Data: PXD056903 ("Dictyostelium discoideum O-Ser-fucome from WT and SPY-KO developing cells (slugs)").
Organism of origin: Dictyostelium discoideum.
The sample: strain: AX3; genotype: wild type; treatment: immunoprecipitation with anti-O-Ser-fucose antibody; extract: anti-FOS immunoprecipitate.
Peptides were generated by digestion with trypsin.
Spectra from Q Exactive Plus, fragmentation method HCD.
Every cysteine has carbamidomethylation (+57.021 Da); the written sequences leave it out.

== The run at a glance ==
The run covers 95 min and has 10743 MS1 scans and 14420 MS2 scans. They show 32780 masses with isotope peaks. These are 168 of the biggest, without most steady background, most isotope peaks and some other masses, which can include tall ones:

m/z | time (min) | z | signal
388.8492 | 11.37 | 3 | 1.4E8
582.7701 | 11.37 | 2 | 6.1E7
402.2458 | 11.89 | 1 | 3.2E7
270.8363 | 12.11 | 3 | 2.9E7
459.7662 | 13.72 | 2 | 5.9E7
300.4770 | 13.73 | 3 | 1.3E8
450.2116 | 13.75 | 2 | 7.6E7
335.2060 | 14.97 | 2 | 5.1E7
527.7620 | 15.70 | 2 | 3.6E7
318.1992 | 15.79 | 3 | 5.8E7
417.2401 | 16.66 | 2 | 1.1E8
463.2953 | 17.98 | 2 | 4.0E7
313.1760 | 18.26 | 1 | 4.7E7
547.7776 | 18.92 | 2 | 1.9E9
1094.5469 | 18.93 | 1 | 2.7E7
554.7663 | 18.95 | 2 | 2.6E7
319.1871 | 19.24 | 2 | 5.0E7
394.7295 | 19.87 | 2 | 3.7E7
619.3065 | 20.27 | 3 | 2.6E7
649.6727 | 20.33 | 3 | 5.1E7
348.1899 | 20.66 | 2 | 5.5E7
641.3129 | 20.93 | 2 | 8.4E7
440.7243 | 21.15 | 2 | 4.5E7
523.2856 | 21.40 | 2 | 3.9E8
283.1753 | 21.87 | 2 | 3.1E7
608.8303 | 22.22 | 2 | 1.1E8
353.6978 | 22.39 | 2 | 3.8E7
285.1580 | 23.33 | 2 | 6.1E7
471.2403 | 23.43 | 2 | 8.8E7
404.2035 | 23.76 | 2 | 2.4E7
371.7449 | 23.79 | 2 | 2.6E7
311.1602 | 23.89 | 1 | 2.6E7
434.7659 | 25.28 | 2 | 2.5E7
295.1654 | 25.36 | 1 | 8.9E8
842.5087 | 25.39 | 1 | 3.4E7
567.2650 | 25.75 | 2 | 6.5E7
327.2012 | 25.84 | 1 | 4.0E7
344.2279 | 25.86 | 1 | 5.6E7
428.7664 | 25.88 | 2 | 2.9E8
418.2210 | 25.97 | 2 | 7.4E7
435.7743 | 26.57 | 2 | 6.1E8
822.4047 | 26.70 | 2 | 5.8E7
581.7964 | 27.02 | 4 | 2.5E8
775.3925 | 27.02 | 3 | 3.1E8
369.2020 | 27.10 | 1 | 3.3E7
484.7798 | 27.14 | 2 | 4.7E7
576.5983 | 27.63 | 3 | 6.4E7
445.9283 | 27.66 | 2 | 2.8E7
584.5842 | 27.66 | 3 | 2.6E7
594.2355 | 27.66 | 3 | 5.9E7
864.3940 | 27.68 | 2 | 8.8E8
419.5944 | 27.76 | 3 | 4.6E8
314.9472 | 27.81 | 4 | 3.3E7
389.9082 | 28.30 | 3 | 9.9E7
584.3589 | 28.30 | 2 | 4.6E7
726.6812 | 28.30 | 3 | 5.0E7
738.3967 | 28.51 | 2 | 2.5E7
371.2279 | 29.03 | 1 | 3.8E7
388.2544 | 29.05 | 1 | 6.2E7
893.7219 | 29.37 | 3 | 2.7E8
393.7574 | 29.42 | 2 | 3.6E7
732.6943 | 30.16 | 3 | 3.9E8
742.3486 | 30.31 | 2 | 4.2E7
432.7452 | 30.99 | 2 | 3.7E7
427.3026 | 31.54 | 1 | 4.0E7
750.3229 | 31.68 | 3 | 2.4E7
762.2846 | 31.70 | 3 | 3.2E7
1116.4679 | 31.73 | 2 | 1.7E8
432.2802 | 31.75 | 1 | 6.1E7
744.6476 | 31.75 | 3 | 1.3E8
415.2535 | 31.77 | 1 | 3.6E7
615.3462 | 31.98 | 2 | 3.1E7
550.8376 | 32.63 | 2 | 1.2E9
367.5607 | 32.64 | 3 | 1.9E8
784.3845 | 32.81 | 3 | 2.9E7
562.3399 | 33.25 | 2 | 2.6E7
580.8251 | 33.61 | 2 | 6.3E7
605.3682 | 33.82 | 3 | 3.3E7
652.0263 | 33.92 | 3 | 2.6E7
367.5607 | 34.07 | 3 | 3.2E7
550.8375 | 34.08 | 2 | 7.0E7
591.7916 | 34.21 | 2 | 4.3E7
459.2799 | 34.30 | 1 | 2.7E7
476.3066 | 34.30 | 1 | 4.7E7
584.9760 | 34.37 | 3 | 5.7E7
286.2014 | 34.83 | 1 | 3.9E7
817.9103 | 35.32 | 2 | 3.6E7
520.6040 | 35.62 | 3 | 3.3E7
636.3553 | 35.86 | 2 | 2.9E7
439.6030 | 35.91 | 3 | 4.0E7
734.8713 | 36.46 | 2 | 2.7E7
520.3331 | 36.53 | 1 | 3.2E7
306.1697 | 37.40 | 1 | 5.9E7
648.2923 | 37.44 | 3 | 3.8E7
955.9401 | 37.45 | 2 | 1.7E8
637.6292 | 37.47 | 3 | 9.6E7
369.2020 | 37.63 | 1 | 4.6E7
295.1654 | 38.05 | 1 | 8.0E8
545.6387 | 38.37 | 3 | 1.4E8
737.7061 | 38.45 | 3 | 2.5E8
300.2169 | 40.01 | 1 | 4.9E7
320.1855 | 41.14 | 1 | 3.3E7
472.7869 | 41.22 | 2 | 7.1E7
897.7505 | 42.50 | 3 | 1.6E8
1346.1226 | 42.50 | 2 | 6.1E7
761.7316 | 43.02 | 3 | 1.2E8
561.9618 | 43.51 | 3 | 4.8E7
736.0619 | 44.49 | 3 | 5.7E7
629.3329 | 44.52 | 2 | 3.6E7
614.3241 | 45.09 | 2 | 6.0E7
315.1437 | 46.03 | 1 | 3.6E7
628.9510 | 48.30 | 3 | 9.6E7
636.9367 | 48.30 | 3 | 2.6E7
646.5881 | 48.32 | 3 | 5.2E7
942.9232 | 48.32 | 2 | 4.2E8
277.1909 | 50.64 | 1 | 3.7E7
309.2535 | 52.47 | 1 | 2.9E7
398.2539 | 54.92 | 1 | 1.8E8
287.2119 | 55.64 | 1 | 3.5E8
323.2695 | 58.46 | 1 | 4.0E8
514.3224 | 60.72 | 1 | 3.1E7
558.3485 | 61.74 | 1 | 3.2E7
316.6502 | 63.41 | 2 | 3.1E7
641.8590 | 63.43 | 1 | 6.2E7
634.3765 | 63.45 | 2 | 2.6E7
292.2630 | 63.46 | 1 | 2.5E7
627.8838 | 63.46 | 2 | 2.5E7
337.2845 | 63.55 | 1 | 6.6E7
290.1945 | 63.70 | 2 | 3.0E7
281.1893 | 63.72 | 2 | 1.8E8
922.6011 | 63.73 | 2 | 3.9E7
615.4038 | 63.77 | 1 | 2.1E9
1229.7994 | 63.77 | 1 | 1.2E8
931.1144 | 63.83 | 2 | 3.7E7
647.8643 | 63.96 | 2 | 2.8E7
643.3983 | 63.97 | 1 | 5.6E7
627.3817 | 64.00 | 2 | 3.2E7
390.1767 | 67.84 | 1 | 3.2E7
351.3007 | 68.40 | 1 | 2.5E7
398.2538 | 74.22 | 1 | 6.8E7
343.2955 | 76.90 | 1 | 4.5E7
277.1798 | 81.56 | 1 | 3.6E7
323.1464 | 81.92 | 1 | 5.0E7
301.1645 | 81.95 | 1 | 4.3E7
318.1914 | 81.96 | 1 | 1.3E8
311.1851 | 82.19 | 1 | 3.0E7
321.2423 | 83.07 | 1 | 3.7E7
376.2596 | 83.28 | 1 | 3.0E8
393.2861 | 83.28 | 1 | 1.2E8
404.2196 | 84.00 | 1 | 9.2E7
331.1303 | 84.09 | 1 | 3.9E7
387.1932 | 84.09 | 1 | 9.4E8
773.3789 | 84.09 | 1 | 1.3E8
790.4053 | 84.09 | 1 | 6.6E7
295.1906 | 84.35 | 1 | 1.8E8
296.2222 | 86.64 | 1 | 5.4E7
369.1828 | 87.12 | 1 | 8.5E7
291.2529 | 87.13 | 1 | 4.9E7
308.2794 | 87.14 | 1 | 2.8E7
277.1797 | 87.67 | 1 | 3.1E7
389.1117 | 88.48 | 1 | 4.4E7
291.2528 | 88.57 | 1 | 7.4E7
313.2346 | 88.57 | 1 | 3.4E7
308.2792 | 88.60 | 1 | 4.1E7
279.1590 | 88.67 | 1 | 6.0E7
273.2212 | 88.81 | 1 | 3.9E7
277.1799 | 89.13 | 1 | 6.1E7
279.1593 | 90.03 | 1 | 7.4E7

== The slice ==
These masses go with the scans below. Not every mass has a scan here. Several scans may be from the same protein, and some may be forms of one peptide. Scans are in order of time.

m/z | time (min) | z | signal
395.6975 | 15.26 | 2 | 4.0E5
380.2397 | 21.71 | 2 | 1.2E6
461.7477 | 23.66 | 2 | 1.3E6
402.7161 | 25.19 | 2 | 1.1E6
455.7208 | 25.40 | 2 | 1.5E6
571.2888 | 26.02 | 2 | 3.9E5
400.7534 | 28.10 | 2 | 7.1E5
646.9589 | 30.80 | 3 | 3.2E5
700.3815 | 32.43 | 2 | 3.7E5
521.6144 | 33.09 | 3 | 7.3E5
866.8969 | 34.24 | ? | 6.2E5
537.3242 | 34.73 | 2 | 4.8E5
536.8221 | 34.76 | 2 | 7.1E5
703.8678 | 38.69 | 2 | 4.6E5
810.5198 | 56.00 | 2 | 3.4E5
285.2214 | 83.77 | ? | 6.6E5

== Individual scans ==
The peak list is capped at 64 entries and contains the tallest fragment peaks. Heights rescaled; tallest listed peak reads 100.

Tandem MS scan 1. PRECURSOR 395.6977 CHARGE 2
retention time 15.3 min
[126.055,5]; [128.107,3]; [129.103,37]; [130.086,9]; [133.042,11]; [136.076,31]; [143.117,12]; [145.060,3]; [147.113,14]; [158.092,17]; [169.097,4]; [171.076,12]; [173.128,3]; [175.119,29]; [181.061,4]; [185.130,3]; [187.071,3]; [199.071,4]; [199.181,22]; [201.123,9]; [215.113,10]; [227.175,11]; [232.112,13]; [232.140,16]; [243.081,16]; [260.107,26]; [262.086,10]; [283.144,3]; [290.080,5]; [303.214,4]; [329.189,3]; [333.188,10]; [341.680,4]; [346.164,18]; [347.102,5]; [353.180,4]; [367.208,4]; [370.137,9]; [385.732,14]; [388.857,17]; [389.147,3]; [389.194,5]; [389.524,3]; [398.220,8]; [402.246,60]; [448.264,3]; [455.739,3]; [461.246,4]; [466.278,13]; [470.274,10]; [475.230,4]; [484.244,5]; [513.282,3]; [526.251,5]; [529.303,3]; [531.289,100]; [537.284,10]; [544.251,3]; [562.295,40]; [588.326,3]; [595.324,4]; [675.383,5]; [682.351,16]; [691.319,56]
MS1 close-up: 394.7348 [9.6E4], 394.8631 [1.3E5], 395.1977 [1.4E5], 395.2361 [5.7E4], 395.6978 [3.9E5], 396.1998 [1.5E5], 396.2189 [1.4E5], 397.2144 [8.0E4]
Annotation:
* 175.119 = y1
* 232.140 = y2
* 402.246 = y4
* 531.289 = y5
* 691.319 = y6
* 346.164 = y6(2+)
* 260.107 = b2
* 389.147 = b3
* 158.092 = y1-17
* 215.113 = y2-17
* 513.282 = y5-18
* 232.112 = a2
* 187.071 = internal-EG
* 262.086 = internal-CE-28
* 290.080 = internal-CE
* 347.102 = internal-CEG
* 133.042 = C(cam) immonium
Top candidate: VCEGIGR
P(correct): 0.99
Source protein: Mitochondrial-processing peptidase subunit beta (mppB, Q4W6B5)

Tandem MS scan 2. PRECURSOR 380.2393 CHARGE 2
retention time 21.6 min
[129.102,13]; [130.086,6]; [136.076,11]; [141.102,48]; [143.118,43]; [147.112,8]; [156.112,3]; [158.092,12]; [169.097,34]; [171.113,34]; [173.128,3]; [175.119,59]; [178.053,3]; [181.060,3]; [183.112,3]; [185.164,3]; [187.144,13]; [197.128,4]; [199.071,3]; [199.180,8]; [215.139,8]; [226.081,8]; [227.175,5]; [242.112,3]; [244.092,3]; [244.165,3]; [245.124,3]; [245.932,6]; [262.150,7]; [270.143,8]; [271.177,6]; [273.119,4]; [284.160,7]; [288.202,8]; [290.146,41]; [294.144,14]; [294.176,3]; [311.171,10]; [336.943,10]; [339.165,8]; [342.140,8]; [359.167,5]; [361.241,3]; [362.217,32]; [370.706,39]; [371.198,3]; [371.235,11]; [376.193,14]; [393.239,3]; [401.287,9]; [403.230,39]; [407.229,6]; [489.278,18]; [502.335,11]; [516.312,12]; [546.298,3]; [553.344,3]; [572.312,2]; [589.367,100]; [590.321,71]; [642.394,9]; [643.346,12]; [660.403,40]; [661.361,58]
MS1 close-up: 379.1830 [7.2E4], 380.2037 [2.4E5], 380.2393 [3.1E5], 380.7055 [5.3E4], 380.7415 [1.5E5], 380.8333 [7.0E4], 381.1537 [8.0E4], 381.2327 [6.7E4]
Annotation:
* 175.119 = y1
* 288.202 = y2
* 401.287 = y3
* 502.335 = y4
* 589.367 = y5
* 660.403 = y6
* 171.113 = b2
* 158.092 = y1-17
* 271.177 = y2-17
* 642.394 = y6-18
* 143.118 = a2
* 371.235 = precursor-18(2+)
Top candidate: VASTLLR
P(correct): 0.99
Source protein: Mitochondrial-processing peptidase subunit beta (mppB, Q4W6B5)

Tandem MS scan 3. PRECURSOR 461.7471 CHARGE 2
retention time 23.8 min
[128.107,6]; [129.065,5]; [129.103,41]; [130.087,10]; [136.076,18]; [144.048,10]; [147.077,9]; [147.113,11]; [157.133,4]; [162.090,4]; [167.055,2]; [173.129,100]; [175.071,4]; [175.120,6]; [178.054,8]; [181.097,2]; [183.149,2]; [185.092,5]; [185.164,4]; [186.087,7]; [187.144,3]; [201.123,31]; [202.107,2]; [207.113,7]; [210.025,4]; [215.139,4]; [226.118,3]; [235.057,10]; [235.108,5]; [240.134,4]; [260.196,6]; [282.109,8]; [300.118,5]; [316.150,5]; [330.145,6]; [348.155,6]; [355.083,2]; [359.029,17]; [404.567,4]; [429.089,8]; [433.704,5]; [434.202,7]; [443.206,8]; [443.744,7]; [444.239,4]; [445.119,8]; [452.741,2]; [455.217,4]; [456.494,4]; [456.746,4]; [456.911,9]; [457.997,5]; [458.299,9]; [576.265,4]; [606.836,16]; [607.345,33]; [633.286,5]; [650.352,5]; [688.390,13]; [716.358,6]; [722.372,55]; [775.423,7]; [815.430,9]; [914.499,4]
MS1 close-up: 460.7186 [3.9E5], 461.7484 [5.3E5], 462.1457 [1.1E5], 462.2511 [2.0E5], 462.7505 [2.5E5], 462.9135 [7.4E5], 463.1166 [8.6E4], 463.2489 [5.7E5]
Annotation:
* 147.113 = y1
* 260.196 = y2
* 607.345 = y5
* 722.372 = y6
* 201.123 = b2
* 316.150 = b3
* 129.103 = y1-18
* 130.087 = y1-17
* 173.129 = a2
* 452.741 = precursor-18(2+)
* 185.092 = internal-PS
* 282.109 = internal-DPS-18
* 300.118 = internal-DPS
* 330.145 = internal-PSY-18
* 348.155 = internal-PSY
* 136.076 = Y immonium
Top candidate: TVDPSYLK
P(correct): 0.95
Source protein: Mitochondrial-processing peptidase subunit beta (mppB, Q4W6B5)

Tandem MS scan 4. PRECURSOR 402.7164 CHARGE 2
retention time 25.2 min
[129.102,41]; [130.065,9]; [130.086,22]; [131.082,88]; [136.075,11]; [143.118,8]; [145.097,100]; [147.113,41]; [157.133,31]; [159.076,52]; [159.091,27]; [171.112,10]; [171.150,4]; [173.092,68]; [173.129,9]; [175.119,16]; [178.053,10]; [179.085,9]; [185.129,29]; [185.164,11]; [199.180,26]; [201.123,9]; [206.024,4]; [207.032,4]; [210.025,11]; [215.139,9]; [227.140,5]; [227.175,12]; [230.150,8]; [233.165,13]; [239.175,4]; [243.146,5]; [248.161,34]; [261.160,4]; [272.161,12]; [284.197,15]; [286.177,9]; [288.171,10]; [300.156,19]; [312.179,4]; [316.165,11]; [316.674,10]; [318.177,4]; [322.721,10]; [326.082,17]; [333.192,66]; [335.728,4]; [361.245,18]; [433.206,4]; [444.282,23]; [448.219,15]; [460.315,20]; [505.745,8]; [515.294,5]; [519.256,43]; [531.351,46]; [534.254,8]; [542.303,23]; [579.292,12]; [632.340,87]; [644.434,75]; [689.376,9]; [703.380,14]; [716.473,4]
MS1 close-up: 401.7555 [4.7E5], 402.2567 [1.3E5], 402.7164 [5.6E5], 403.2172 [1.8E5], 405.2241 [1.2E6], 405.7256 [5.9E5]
Annotation:
* 147.113 = y1
* 333.192 = y2
* 448.219 = y3
* 519.256 = y4
* 632.340 = y5
* 316.674 = y5(2+)
* 703.380 = y6
* 173.092 = b2
* 286.177 = b3
* 129.102 = y1-18
* 130.086 = y1-17
* 316.165 = y2-17
* 145.097 = a2
* 300.156 = internal-IAD
* 159.091 = W immonium
Top candidate: TAIADWK
P(correct): 0.99
Source protein: Secreted protein A (p17, O77257)
Likely also present: SALAVITK, 2+, precursor 401.76. Ions: b2 159.076, y2 248.161, b3 272.161, y3 361.245, y4 460.315, y5 531.351, y6 644.434

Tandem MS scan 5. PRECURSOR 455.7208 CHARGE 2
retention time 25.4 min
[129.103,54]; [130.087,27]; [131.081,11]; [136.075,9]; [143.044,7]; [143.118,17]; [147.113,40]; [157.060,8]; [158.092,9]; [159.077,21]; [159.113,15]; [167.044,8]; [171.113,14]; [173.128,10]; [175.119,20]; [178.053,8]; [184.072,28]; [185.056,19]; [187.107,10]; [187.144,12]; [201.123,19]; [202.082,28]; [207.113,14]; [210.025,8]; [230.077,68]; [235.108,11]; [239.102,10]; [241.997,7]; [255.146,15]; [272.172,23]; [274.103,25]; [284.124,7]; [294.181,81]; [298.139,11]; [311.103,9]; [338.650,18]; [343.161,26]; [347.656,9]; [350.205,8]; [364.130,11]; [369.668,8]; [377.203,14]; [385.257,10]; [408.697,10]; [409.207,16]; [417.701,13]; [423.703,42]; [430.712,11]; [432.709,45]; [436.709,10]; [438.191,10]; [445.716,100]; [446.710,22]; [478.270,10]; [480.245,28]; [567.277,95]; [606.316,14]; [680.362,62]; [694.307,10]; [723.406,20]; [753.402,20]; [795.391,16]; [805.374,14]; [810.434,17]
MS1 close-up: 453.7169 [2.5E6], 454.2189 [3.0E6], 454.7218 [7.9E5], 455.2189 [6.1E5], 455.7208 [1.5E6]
Annotation:
* 147.113 = y1
* 294.181 = y2
* 409.207 = y3
* 480.245 = y4
* 567.277 = y5
* 680.362 = y6
* 795.391 = y7
* 230.077 = b2
* 343.161 = b3
* 129.103 = y1-18
* 130.087 = y1-17
* 202.082 = a2
* 446.710 = precursor-17(2+)
* 274.103 = internal-SAD
Top candidate: NDLSADFK at M+1
P(correct): 0.99
Source protein: Secreted protein A (p17, O77257)

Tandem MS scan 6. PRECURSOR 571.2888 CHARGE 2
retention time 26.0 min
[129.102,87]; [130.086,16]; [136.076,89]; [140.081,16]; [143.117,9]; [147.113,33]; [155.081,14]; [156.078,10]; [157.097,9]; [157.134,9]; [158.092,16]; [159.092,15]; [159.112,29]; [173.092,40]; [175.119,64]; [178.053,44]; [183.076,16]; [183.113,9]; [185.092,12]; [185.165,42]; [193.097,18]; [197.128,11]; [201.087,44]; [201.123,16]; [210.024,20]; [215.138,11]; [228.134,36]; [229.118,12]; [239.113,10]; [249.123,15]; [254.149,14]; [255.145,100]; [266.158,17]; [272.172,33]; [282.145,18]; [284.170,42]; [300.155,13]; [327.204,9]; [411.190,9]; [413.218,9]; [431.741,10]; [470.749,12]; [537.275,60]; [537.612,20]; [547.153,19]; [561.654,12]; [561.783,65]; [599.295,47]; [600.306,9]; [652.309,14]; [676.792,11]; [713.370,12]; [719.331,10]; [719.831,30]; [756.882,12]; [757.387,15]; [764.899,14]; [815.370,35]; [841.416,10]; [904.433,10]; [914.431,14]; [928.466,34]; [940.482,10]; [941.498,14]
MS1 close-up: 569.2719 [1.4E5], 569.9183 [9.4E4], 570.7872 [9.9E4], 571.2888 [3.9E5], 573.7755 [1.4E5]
Annotation:
* 147.113 = y1
* 284.170 = y2
* 413.218 = y3
* 599.295 = y4
* 841.416 = y6
* 940.482 = y7
* 470.749 = y7(2+)
* 201.087 = b2
* 300.155 = b3
* 129.102 = y1-18
* 130.086 = y1-17
* 183.076 = b2-18
* 282.145 = b3-18
* 411.190 = b4-18
* 173.092 = a2
* 561.783 = precursor-18(2+)
* 159.092 = W immonium
Top candidate: EAVEIWEHK at M+1
P(correct): 0.99
Source protein: Secreted protein A (p17, O77257)

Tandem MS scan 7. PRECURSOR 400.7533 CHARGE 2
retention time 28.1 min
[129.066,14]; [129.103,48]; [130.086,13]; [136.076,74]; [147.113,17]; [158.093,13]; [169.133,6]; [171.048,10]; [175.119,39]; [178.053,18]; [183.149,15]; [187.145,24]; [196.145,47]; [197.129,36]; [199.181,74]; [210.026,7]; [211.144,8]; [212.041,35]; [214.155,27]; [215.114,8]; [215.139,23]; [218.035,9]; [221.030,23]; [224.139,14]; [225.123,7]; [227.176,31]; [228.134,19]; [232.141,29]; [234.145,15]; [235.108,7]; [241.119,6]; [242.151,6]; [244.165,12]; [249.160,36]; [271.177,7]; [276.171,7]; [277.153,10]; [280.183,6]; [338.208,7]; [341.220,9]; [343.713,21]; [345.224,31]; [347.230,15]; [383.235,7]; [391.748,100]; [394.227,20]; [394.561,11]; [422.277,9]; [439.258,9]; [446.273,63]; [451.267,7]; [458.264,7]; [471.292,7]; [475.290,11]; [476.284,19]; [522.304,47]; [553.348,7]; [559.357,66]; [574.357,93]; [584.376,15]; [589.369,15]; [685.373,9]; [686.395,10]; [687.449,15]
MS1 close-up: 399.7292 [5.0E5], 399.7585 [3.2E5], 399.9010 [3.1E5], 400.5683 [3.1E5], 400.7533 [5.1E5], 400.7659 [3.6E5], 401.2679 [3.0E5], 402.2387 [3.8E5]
Annotation:
* 175.119 = y1
* 232.141 = y2
* 345.224 = y3
* 446.273 = y4
* 559.357 = y5
* 280.183 = y5(2+)
* 242.151 = b2
* 158.093 = y1-17
* 215.114 = y2-17
* 271.177 = y5-18(2+)
* 224.139 = b2-18
* 225.123 = b2-17
* 338.208 = b3-17
* 439.258 = b4-17
* 214.155 = a2
* 391.748 = precursor-18(2+)
Top candidate: QILTLGR
P(correct): 0.95
Source protein: Mitochondrial-processing peptidase subunit beta (mppB, Q4W6B5)

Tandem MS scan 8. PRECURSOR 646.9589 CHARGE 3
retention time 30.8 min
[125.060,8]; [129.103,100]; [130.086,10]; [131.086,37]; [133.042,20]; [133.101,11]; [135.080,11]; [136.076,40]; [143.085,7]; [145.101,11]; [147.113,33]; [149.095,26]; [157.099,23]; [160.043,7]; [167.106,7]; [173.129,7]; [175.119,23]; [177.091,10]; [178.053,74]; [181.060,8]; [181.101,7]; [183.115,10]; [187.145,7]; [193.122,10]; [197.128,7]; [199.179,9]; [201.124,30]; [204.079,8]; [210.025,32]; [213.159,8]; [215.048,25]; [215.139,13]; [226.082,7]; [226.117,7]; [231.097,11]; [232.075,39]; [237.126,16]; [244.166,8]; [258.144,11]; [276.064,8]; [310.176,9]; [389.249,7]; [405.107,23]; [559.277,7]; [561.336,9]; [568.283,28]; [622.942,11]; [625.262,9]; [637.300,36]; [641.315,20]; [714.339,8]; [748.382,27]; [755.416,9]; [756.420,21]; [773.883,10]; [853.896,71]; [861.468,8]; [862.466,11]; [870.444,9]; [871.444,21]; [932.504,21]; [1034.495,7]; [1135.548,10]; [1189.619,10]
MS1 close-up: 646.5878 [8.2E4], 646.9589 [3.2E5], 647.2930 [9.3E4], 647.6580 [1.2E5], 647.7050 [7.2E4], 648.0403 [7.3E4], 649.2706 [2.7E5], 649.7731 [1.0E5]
Annotation:
* 147.113 = y1
* 389.249 = y3
* 748.382 = y6
* 861.468 = y7
* 932.504 = y8
* 773.883 = y13(2+)
* 853.896 = y14(2+)
* 622.942 = y15(3+)
* 232.075 = b2
* 129.103 = y1-18
* 130.086 = y1-17
* 204.079 = a2
* 405.107 = internal-CDE
* 133.042 = C(cam) immonium
* 862.466 = y7 13C
Top candidate: ACCDEIEQALTEENKK at M+1
P(correct): 0.99
Source protein: Uncharacterized protein (DDB_G0270088, Q55CE9)

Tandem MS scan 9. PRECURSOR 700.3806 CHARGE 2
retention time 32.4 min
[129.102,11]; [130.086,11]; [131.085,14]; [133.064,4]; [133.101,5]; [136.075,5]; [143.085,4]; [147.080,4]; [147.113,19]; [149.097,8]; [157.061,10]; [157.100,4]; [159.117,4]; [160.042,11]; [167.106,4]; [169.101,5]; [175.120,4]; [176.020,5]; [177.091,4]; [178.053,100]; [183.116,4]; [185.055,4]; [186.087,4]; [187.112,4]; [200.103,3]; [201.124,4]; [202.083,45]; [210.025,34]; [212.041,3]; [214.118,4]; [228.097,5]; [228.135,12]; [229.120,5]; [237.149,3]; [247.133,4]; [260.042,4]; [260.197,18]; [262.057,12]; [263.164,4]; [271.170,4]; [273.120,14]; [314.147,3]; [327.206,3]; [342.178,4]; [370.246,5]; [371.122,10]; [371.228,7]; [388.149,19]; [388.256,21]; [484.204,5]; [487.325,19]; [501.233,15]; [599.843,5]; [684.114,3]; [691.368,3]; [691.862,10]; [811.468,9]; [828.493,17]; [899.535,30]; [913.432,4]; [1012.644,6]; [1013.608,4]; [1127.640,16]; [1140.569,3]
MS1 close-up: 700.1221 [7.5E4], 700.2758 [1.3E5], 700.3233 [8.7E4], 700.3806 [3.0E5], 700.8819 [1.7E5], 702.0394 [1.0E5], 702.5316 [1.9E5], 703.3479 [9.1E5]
Annotation:
* 147.113 = y1
* 260.197 = y2
* 388.256 = y3
* 487.325 = y4
* 828.493 = y7
* 899.535 = y8
* 1127.640 = y10
* 599.843 = y11(2+)
* 202.083 = b2
* 273.120 = b3
* 388.149 = b4
* 501.233 = b5
* 913.432 = b9
* 1140.569 = b11
* 129.102 = y1-18
* 130.086 = y1-17
* 370.246 = y3-18
* 371.228 = y3-17
* 811.468 = y7-17
* 185.055 = b2-17
* 371.122 = b4-17
* 484.204 = b5-17
* 691.368 = precursor-18(2+)
* 691.862 = precursor-17(2+)
* 186.087 = internal-NA
* 200.103 = internal-AQ
* 201.124 = internal-DL-28
* 214.118 = internal-NV
* 228.135 = internal-VQ
* 229.120 = internal-DL
* 314.147 = internal-AQN
* 327.206 = internal-VVQ
* 342.178 = internal-QNV
Top candidate: SNADLAQNVVQLK
P(correct): 0.99
Source protein: Uncharacterized protein (DDB_G0270088, Q55CE9)

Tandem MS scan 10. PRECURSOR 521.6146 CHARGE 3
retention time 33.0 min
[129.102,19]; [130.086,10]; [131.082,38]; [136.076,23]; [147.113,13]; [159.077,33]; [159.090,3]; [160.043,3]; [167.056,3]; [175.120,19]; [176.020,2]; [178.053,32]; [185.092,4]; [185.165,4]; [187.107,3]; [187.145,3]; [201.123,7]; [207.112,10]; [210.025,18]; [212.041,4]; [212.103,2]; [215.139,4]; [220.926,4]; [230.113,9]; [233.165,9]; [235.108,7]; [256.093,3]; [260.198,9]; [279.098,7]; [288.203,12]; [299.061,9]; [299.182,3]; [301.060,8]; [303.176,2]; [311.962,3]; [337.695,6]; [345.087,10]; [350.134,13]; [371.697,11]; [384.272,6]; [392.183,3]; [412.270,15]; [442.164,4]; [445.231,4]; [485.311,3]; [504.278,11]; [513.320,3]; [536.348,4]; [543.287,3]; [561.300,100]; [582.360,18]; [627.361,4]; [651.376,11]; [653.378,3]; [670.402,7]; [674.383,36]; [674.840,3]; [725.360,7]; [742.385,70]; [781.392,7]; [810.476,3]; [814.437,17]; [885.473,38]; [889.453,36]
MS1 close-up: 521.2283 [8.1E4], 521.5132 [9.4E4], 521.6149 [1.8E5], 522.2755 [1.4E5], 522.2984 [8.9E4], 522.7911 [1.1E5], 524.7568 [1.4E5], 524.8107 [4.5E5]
Annotation:
* 175.120 = y1
* 288.203 = y2
* 504.278 = y4
* 561.300 = y5
* 674.383 = y6
* 337.695 = y6(2+)
* 299.182 = b3
* 412.270 = b4
* 513.320 = b5
* 627.361 = b6
* 742.385 = b7
* 371.697 = b7(2+)
* 889.453 = b8
* 445.231 = b8(2+)
* 543.287 = y5-18
* 725.360 = b7-17
* 384.272 = a4
* 187.145 = internal-IT-28
* 215.139 = internal-IT
Top candidate: RAAITNDFIGSELR
P(correct): 0.99
Source protein: Mitochondrial-processing peptidase subunit beta (mppB, Q4W6B5)

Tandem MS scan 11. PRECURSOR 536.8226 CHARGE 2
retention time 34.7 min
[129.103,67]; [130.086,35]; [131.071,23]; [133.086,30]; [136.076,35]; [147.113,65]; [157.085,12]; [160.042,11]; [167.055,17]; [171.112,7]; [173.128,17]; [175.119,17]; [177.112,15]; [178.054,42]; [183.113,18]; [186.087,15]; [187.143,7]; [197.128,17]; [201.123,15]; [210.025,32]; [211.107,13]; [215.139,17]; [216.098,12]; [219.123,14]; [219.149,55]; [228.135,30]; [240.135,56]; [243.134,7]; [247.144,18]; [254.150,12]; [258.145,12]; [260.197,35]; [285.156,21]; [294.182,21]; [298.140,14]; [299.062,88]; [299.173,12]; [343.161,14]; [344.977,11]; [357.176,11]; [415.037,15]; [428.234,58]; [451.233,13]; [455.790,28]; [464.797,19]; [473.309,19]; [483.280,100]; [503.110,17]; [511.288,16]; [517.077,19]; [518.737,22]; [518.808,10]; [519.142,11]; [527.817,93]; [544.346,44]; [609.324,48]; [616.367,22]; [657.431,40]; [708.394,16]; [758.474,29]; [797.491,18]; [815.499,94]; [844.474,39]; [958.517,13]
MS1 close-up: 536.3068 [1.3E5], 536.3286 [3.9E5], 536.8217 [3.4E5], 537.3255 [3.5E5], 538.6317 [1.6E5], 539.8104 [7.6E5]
Annotation:
* 147.113 = y1
* 260.197 = y2
* 473.309 = y4
* 544.346 = y5
* 657.431 = y6
* 758.474 = y7
* 815.499 = y8
* 464.797 = y9(2+)
* 258.145 = b3
* 129.103 = y1-18
* 130.086 = y1-17
* 797.491 = y8-18
* 455.790 = y9-18(2+)
* 240.135 = b3-18
* 511.288 = b6-18
* 527.817 = precursor-18(2+)
* 285.156 = internal-ANV
* 299.173 = internal-IAN
Top candidate: GSLGTIANVIK
P(correct): 0.99
Source protein: ATPase subunit 4 (atp4, A9CLV8)

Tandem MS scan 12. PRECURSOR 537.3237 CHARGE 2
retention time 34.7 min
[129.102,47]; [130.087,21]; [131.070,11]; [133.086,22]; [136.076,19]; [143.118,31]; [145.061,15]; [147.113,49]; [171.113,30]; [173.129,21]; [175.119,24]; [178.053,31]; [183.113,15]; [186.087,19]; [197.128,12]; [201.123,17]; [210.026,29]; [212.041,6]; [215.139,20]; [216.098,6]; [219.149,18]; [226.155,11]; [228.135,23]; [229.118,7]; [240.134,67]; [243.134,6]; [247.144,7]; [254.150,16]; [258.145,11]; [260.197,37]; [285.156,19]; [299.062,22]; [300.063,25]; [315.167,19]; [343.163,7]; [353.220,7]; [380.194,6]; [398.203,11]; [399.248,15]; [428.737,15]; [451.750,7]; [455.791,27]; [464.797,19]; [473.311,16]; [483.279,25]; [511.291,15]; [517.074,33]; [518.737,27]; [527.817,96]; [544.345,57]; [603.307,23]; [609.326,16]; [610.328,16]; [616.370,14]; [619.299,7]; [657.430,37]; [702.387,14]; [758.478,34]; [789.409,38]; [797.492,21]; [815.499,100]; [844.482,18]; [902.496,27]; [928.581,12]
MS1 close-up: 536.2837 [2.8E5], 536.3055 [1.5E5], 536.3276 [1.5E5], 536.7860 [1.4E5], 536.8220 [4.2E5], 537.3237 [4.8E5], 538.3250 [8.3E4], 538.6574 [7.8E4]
Annotation:
* 147.113 = y1
* 260.197 = y2
* 473.311 = y4
* 544.345 = y5
* 657.430 = y6
* 758.478 = y7
* 815.499 = y8
* 928.581 = y9
* 464.797 = y9(2+)
* 145.061 = b2
* 258.145 = b3
* 315.167 = b4
* 129.102 = y1-18
* 130.087 = y1-17
* 797.492 = y8-18
* 399.248 = y8-18(2+)
* 455.791 = y9-18(2+)
* 240.134 = b3-18
* 398.203 = b5-18
* 511.291 = b6-18
* 527.817 = precursor-18(2+)
* 143.118 = internal-LG-28
* 171.113 = internal-LG
* 173.129 = internal-SL-28
* 183.113 = internal-SL-18
* 186.087 = internal-AN
* 197.128 = internal-TI-18
* 201.123 = internal-SL
* 215.139 = internal-TI
* 285.156 = internal-ANV
Top candidate: GSLGTIANVIK at M+1
P(correct): 0.99
Source protein: ATPase subunit 4 (atp4, A9CLV8)

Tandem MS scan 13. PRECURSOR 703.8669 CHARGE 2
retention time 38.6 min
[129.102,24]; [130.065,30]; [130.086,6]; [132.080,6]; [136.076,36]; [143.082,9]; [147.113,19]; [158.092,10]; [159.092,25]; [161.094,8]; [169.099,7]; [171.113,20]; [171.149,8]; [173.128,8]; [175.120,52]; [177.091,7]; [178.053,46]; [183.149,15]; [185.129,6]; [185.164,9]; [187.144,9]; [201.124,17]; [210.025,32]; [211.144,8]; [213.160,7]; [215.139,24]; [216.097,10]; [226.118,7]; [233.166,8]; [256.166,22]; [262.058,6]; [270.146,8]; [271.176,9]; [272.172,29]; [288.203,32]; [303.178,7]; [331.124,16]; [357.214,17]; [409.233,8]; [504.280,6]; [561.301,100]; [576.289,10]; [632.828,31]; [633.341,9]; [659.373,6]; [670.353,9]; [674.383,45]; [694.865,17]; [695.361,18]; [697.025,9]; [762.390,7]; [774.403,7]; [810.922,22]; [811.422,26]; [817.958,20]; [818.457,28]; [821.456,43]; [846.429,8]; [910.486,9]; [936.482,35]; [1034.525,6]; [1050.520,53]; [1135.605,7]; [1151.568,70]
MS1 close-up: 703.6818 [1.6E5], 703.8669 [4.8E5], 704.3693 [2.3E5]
Against scan 10, the neutral mass is about 156.10 Da lighter. Shared peaks include that scan's y1, y2, y4, y5 and y6. Moved by the same mass: that scan's b3 to 143.082 (b2 here), b4 to 256.166 (b3 here), b5 to 357.214 (b4 here).
Annotation:
* 175.120 = y1
* 288.203 = y2
* 504.280 = y4
* 561.301 = y5
* 674.383 = y6
* 821.456 = y7
* 936.482 = y8
* 1050.520 = y9
* 1151.568 = y10
* 576.289 = y10(2+)
* 632.828 = y11(2+)
* 143.082 = b2
* 256.166 = b3
* 357.214 = b4
* 846.429 = b8
* 158.092 = y1-17
* 271.176 = y2-17
* 694.865 = precursor-18(2+)
* 695.361 = precursor-17(2+)
* 171.113 = internal-IG
* 185.129 = internal-AI
* 187.144 = internal-IT-28
* 215.139 = internal-IT
* 216.097 = internal-TN
* 331.124 = internal-TND
Top candidate: AAITNDFIGSELR
P(correct): 0.99
Source protein: Mitochondrial-processing peptidase subunit beta (mppB, Q4W6B5)

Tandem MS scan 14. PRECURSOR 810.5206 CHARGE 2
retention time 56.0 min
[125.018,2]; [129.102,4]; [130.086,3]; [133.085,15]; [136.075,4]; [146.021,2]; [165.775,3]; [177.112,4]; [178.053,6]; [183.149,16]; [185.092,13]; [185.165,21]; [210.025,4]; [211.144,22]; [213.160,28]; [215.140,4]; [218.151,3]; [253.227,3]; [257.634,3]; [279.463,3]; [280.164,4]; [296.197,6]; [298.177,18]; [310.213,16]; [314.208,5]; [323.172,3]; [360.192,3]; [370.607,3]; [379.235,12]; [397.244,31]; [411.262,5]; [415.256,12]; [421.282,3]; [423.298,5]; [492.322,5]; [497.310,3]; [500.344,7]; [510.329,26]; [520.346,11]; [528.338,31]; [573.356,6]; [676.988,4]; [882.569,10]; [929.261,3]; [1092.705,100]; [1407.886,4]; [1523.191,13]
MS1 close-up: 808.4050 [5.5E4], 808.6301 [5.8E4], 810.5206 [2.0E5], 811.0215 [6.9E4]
Annotation:
* 218.151 = y2
* 882.569 = y8
* 1092.705 = y10
* 1407.886 = y13
* 213.160 = b2
* 314.208 = b3
* 415.256 = b4
* 528.338 = b5
* 129.102 = y1-18
* 130.086 = y1-17
* 296.197 = b3-18
* 397.244 = b4-18
* 510.329 = b5-18
* 185.165 = a2
* 500.344 = a5
* 183.149 = internal-LP-28
* 211.144 = internal-LP
* 215.140 = internal-IT
* 310.213 = internal-PLV
* 421.282 = internal-LPLP
* 423.298 = internal-LPLV
Top candidate: VITTLPLPLVIIEAK
P(correct): 0.98
Source protein: Ataxin-2 homolog (atxn2, Q55DE7)

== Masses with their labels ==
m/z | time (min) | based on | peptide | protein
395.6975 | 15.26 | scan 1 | VCEGIGR | mppB
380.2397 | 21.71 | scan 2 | VASTLLR | mppB
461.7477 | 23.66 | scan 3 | TVDPSYLK | mppB
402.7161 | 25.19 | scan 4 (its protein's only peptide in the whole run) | TAIADWK | p17 (rests on one peptide)
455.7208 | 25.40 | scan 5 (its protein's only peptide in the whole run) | NDLSADFK at M+1 | p17 (rests on one peptide)
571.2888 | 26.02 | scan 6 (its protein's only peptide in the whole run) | EAVEIWEHK at M+1 | p17 (rests on one peptide)
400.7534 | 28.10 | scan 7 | QILTLGR | mppB
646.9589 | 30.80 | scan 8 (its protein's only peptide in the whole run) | ACCDEIEQALTEENKK at M+1 | Uncharacterized protein (Q55CE9) (rests on one peptide)
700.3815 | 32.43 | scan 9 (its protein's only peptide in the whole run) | SNADLAQNVVQLK | Uncharacterized protein (Q55CE9) (rests on one peptide)
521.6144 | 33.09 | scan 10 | RAAITNDFIGSELR | mppB
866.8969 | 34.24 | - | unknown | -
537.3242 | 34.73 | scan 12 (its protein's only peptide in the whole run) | GSLGTIANVIK at M+1 | atp4 (rests on one peptide)
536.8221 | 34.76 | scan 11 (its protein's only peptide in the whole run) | GSLGTIANVIK | atp4 (rests on one peptide)
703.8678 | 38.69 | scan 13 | AAITNDFIGSELR | mppB
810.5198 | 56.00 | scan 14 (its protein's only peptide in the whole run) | VITTLPLPLVIIEAK | atxn2 (rests on one peptide)
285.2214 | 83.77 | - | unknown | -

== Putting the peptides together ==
- Scans 1, 2, 3, 7, 10 and 13: 6 peptides of Mitochondrial-processing peptidase subunit beta (mppB, Q4W6B5). These scans cover residues 23-30, 252-265, 398-411 and 433-439 of its 469 residues.
- Scans 4, 5 and 6: 3 peptides of Secreted protein A (p17, O77257). These scans cover residues 128-151 of its 174 residues.
- Scans 8 and 9: 2 peptides of Uncharacterized protein (DDB_G0270088, Q55CE9). These scans cover residues 393-405 and 526-541 of its 559 residues.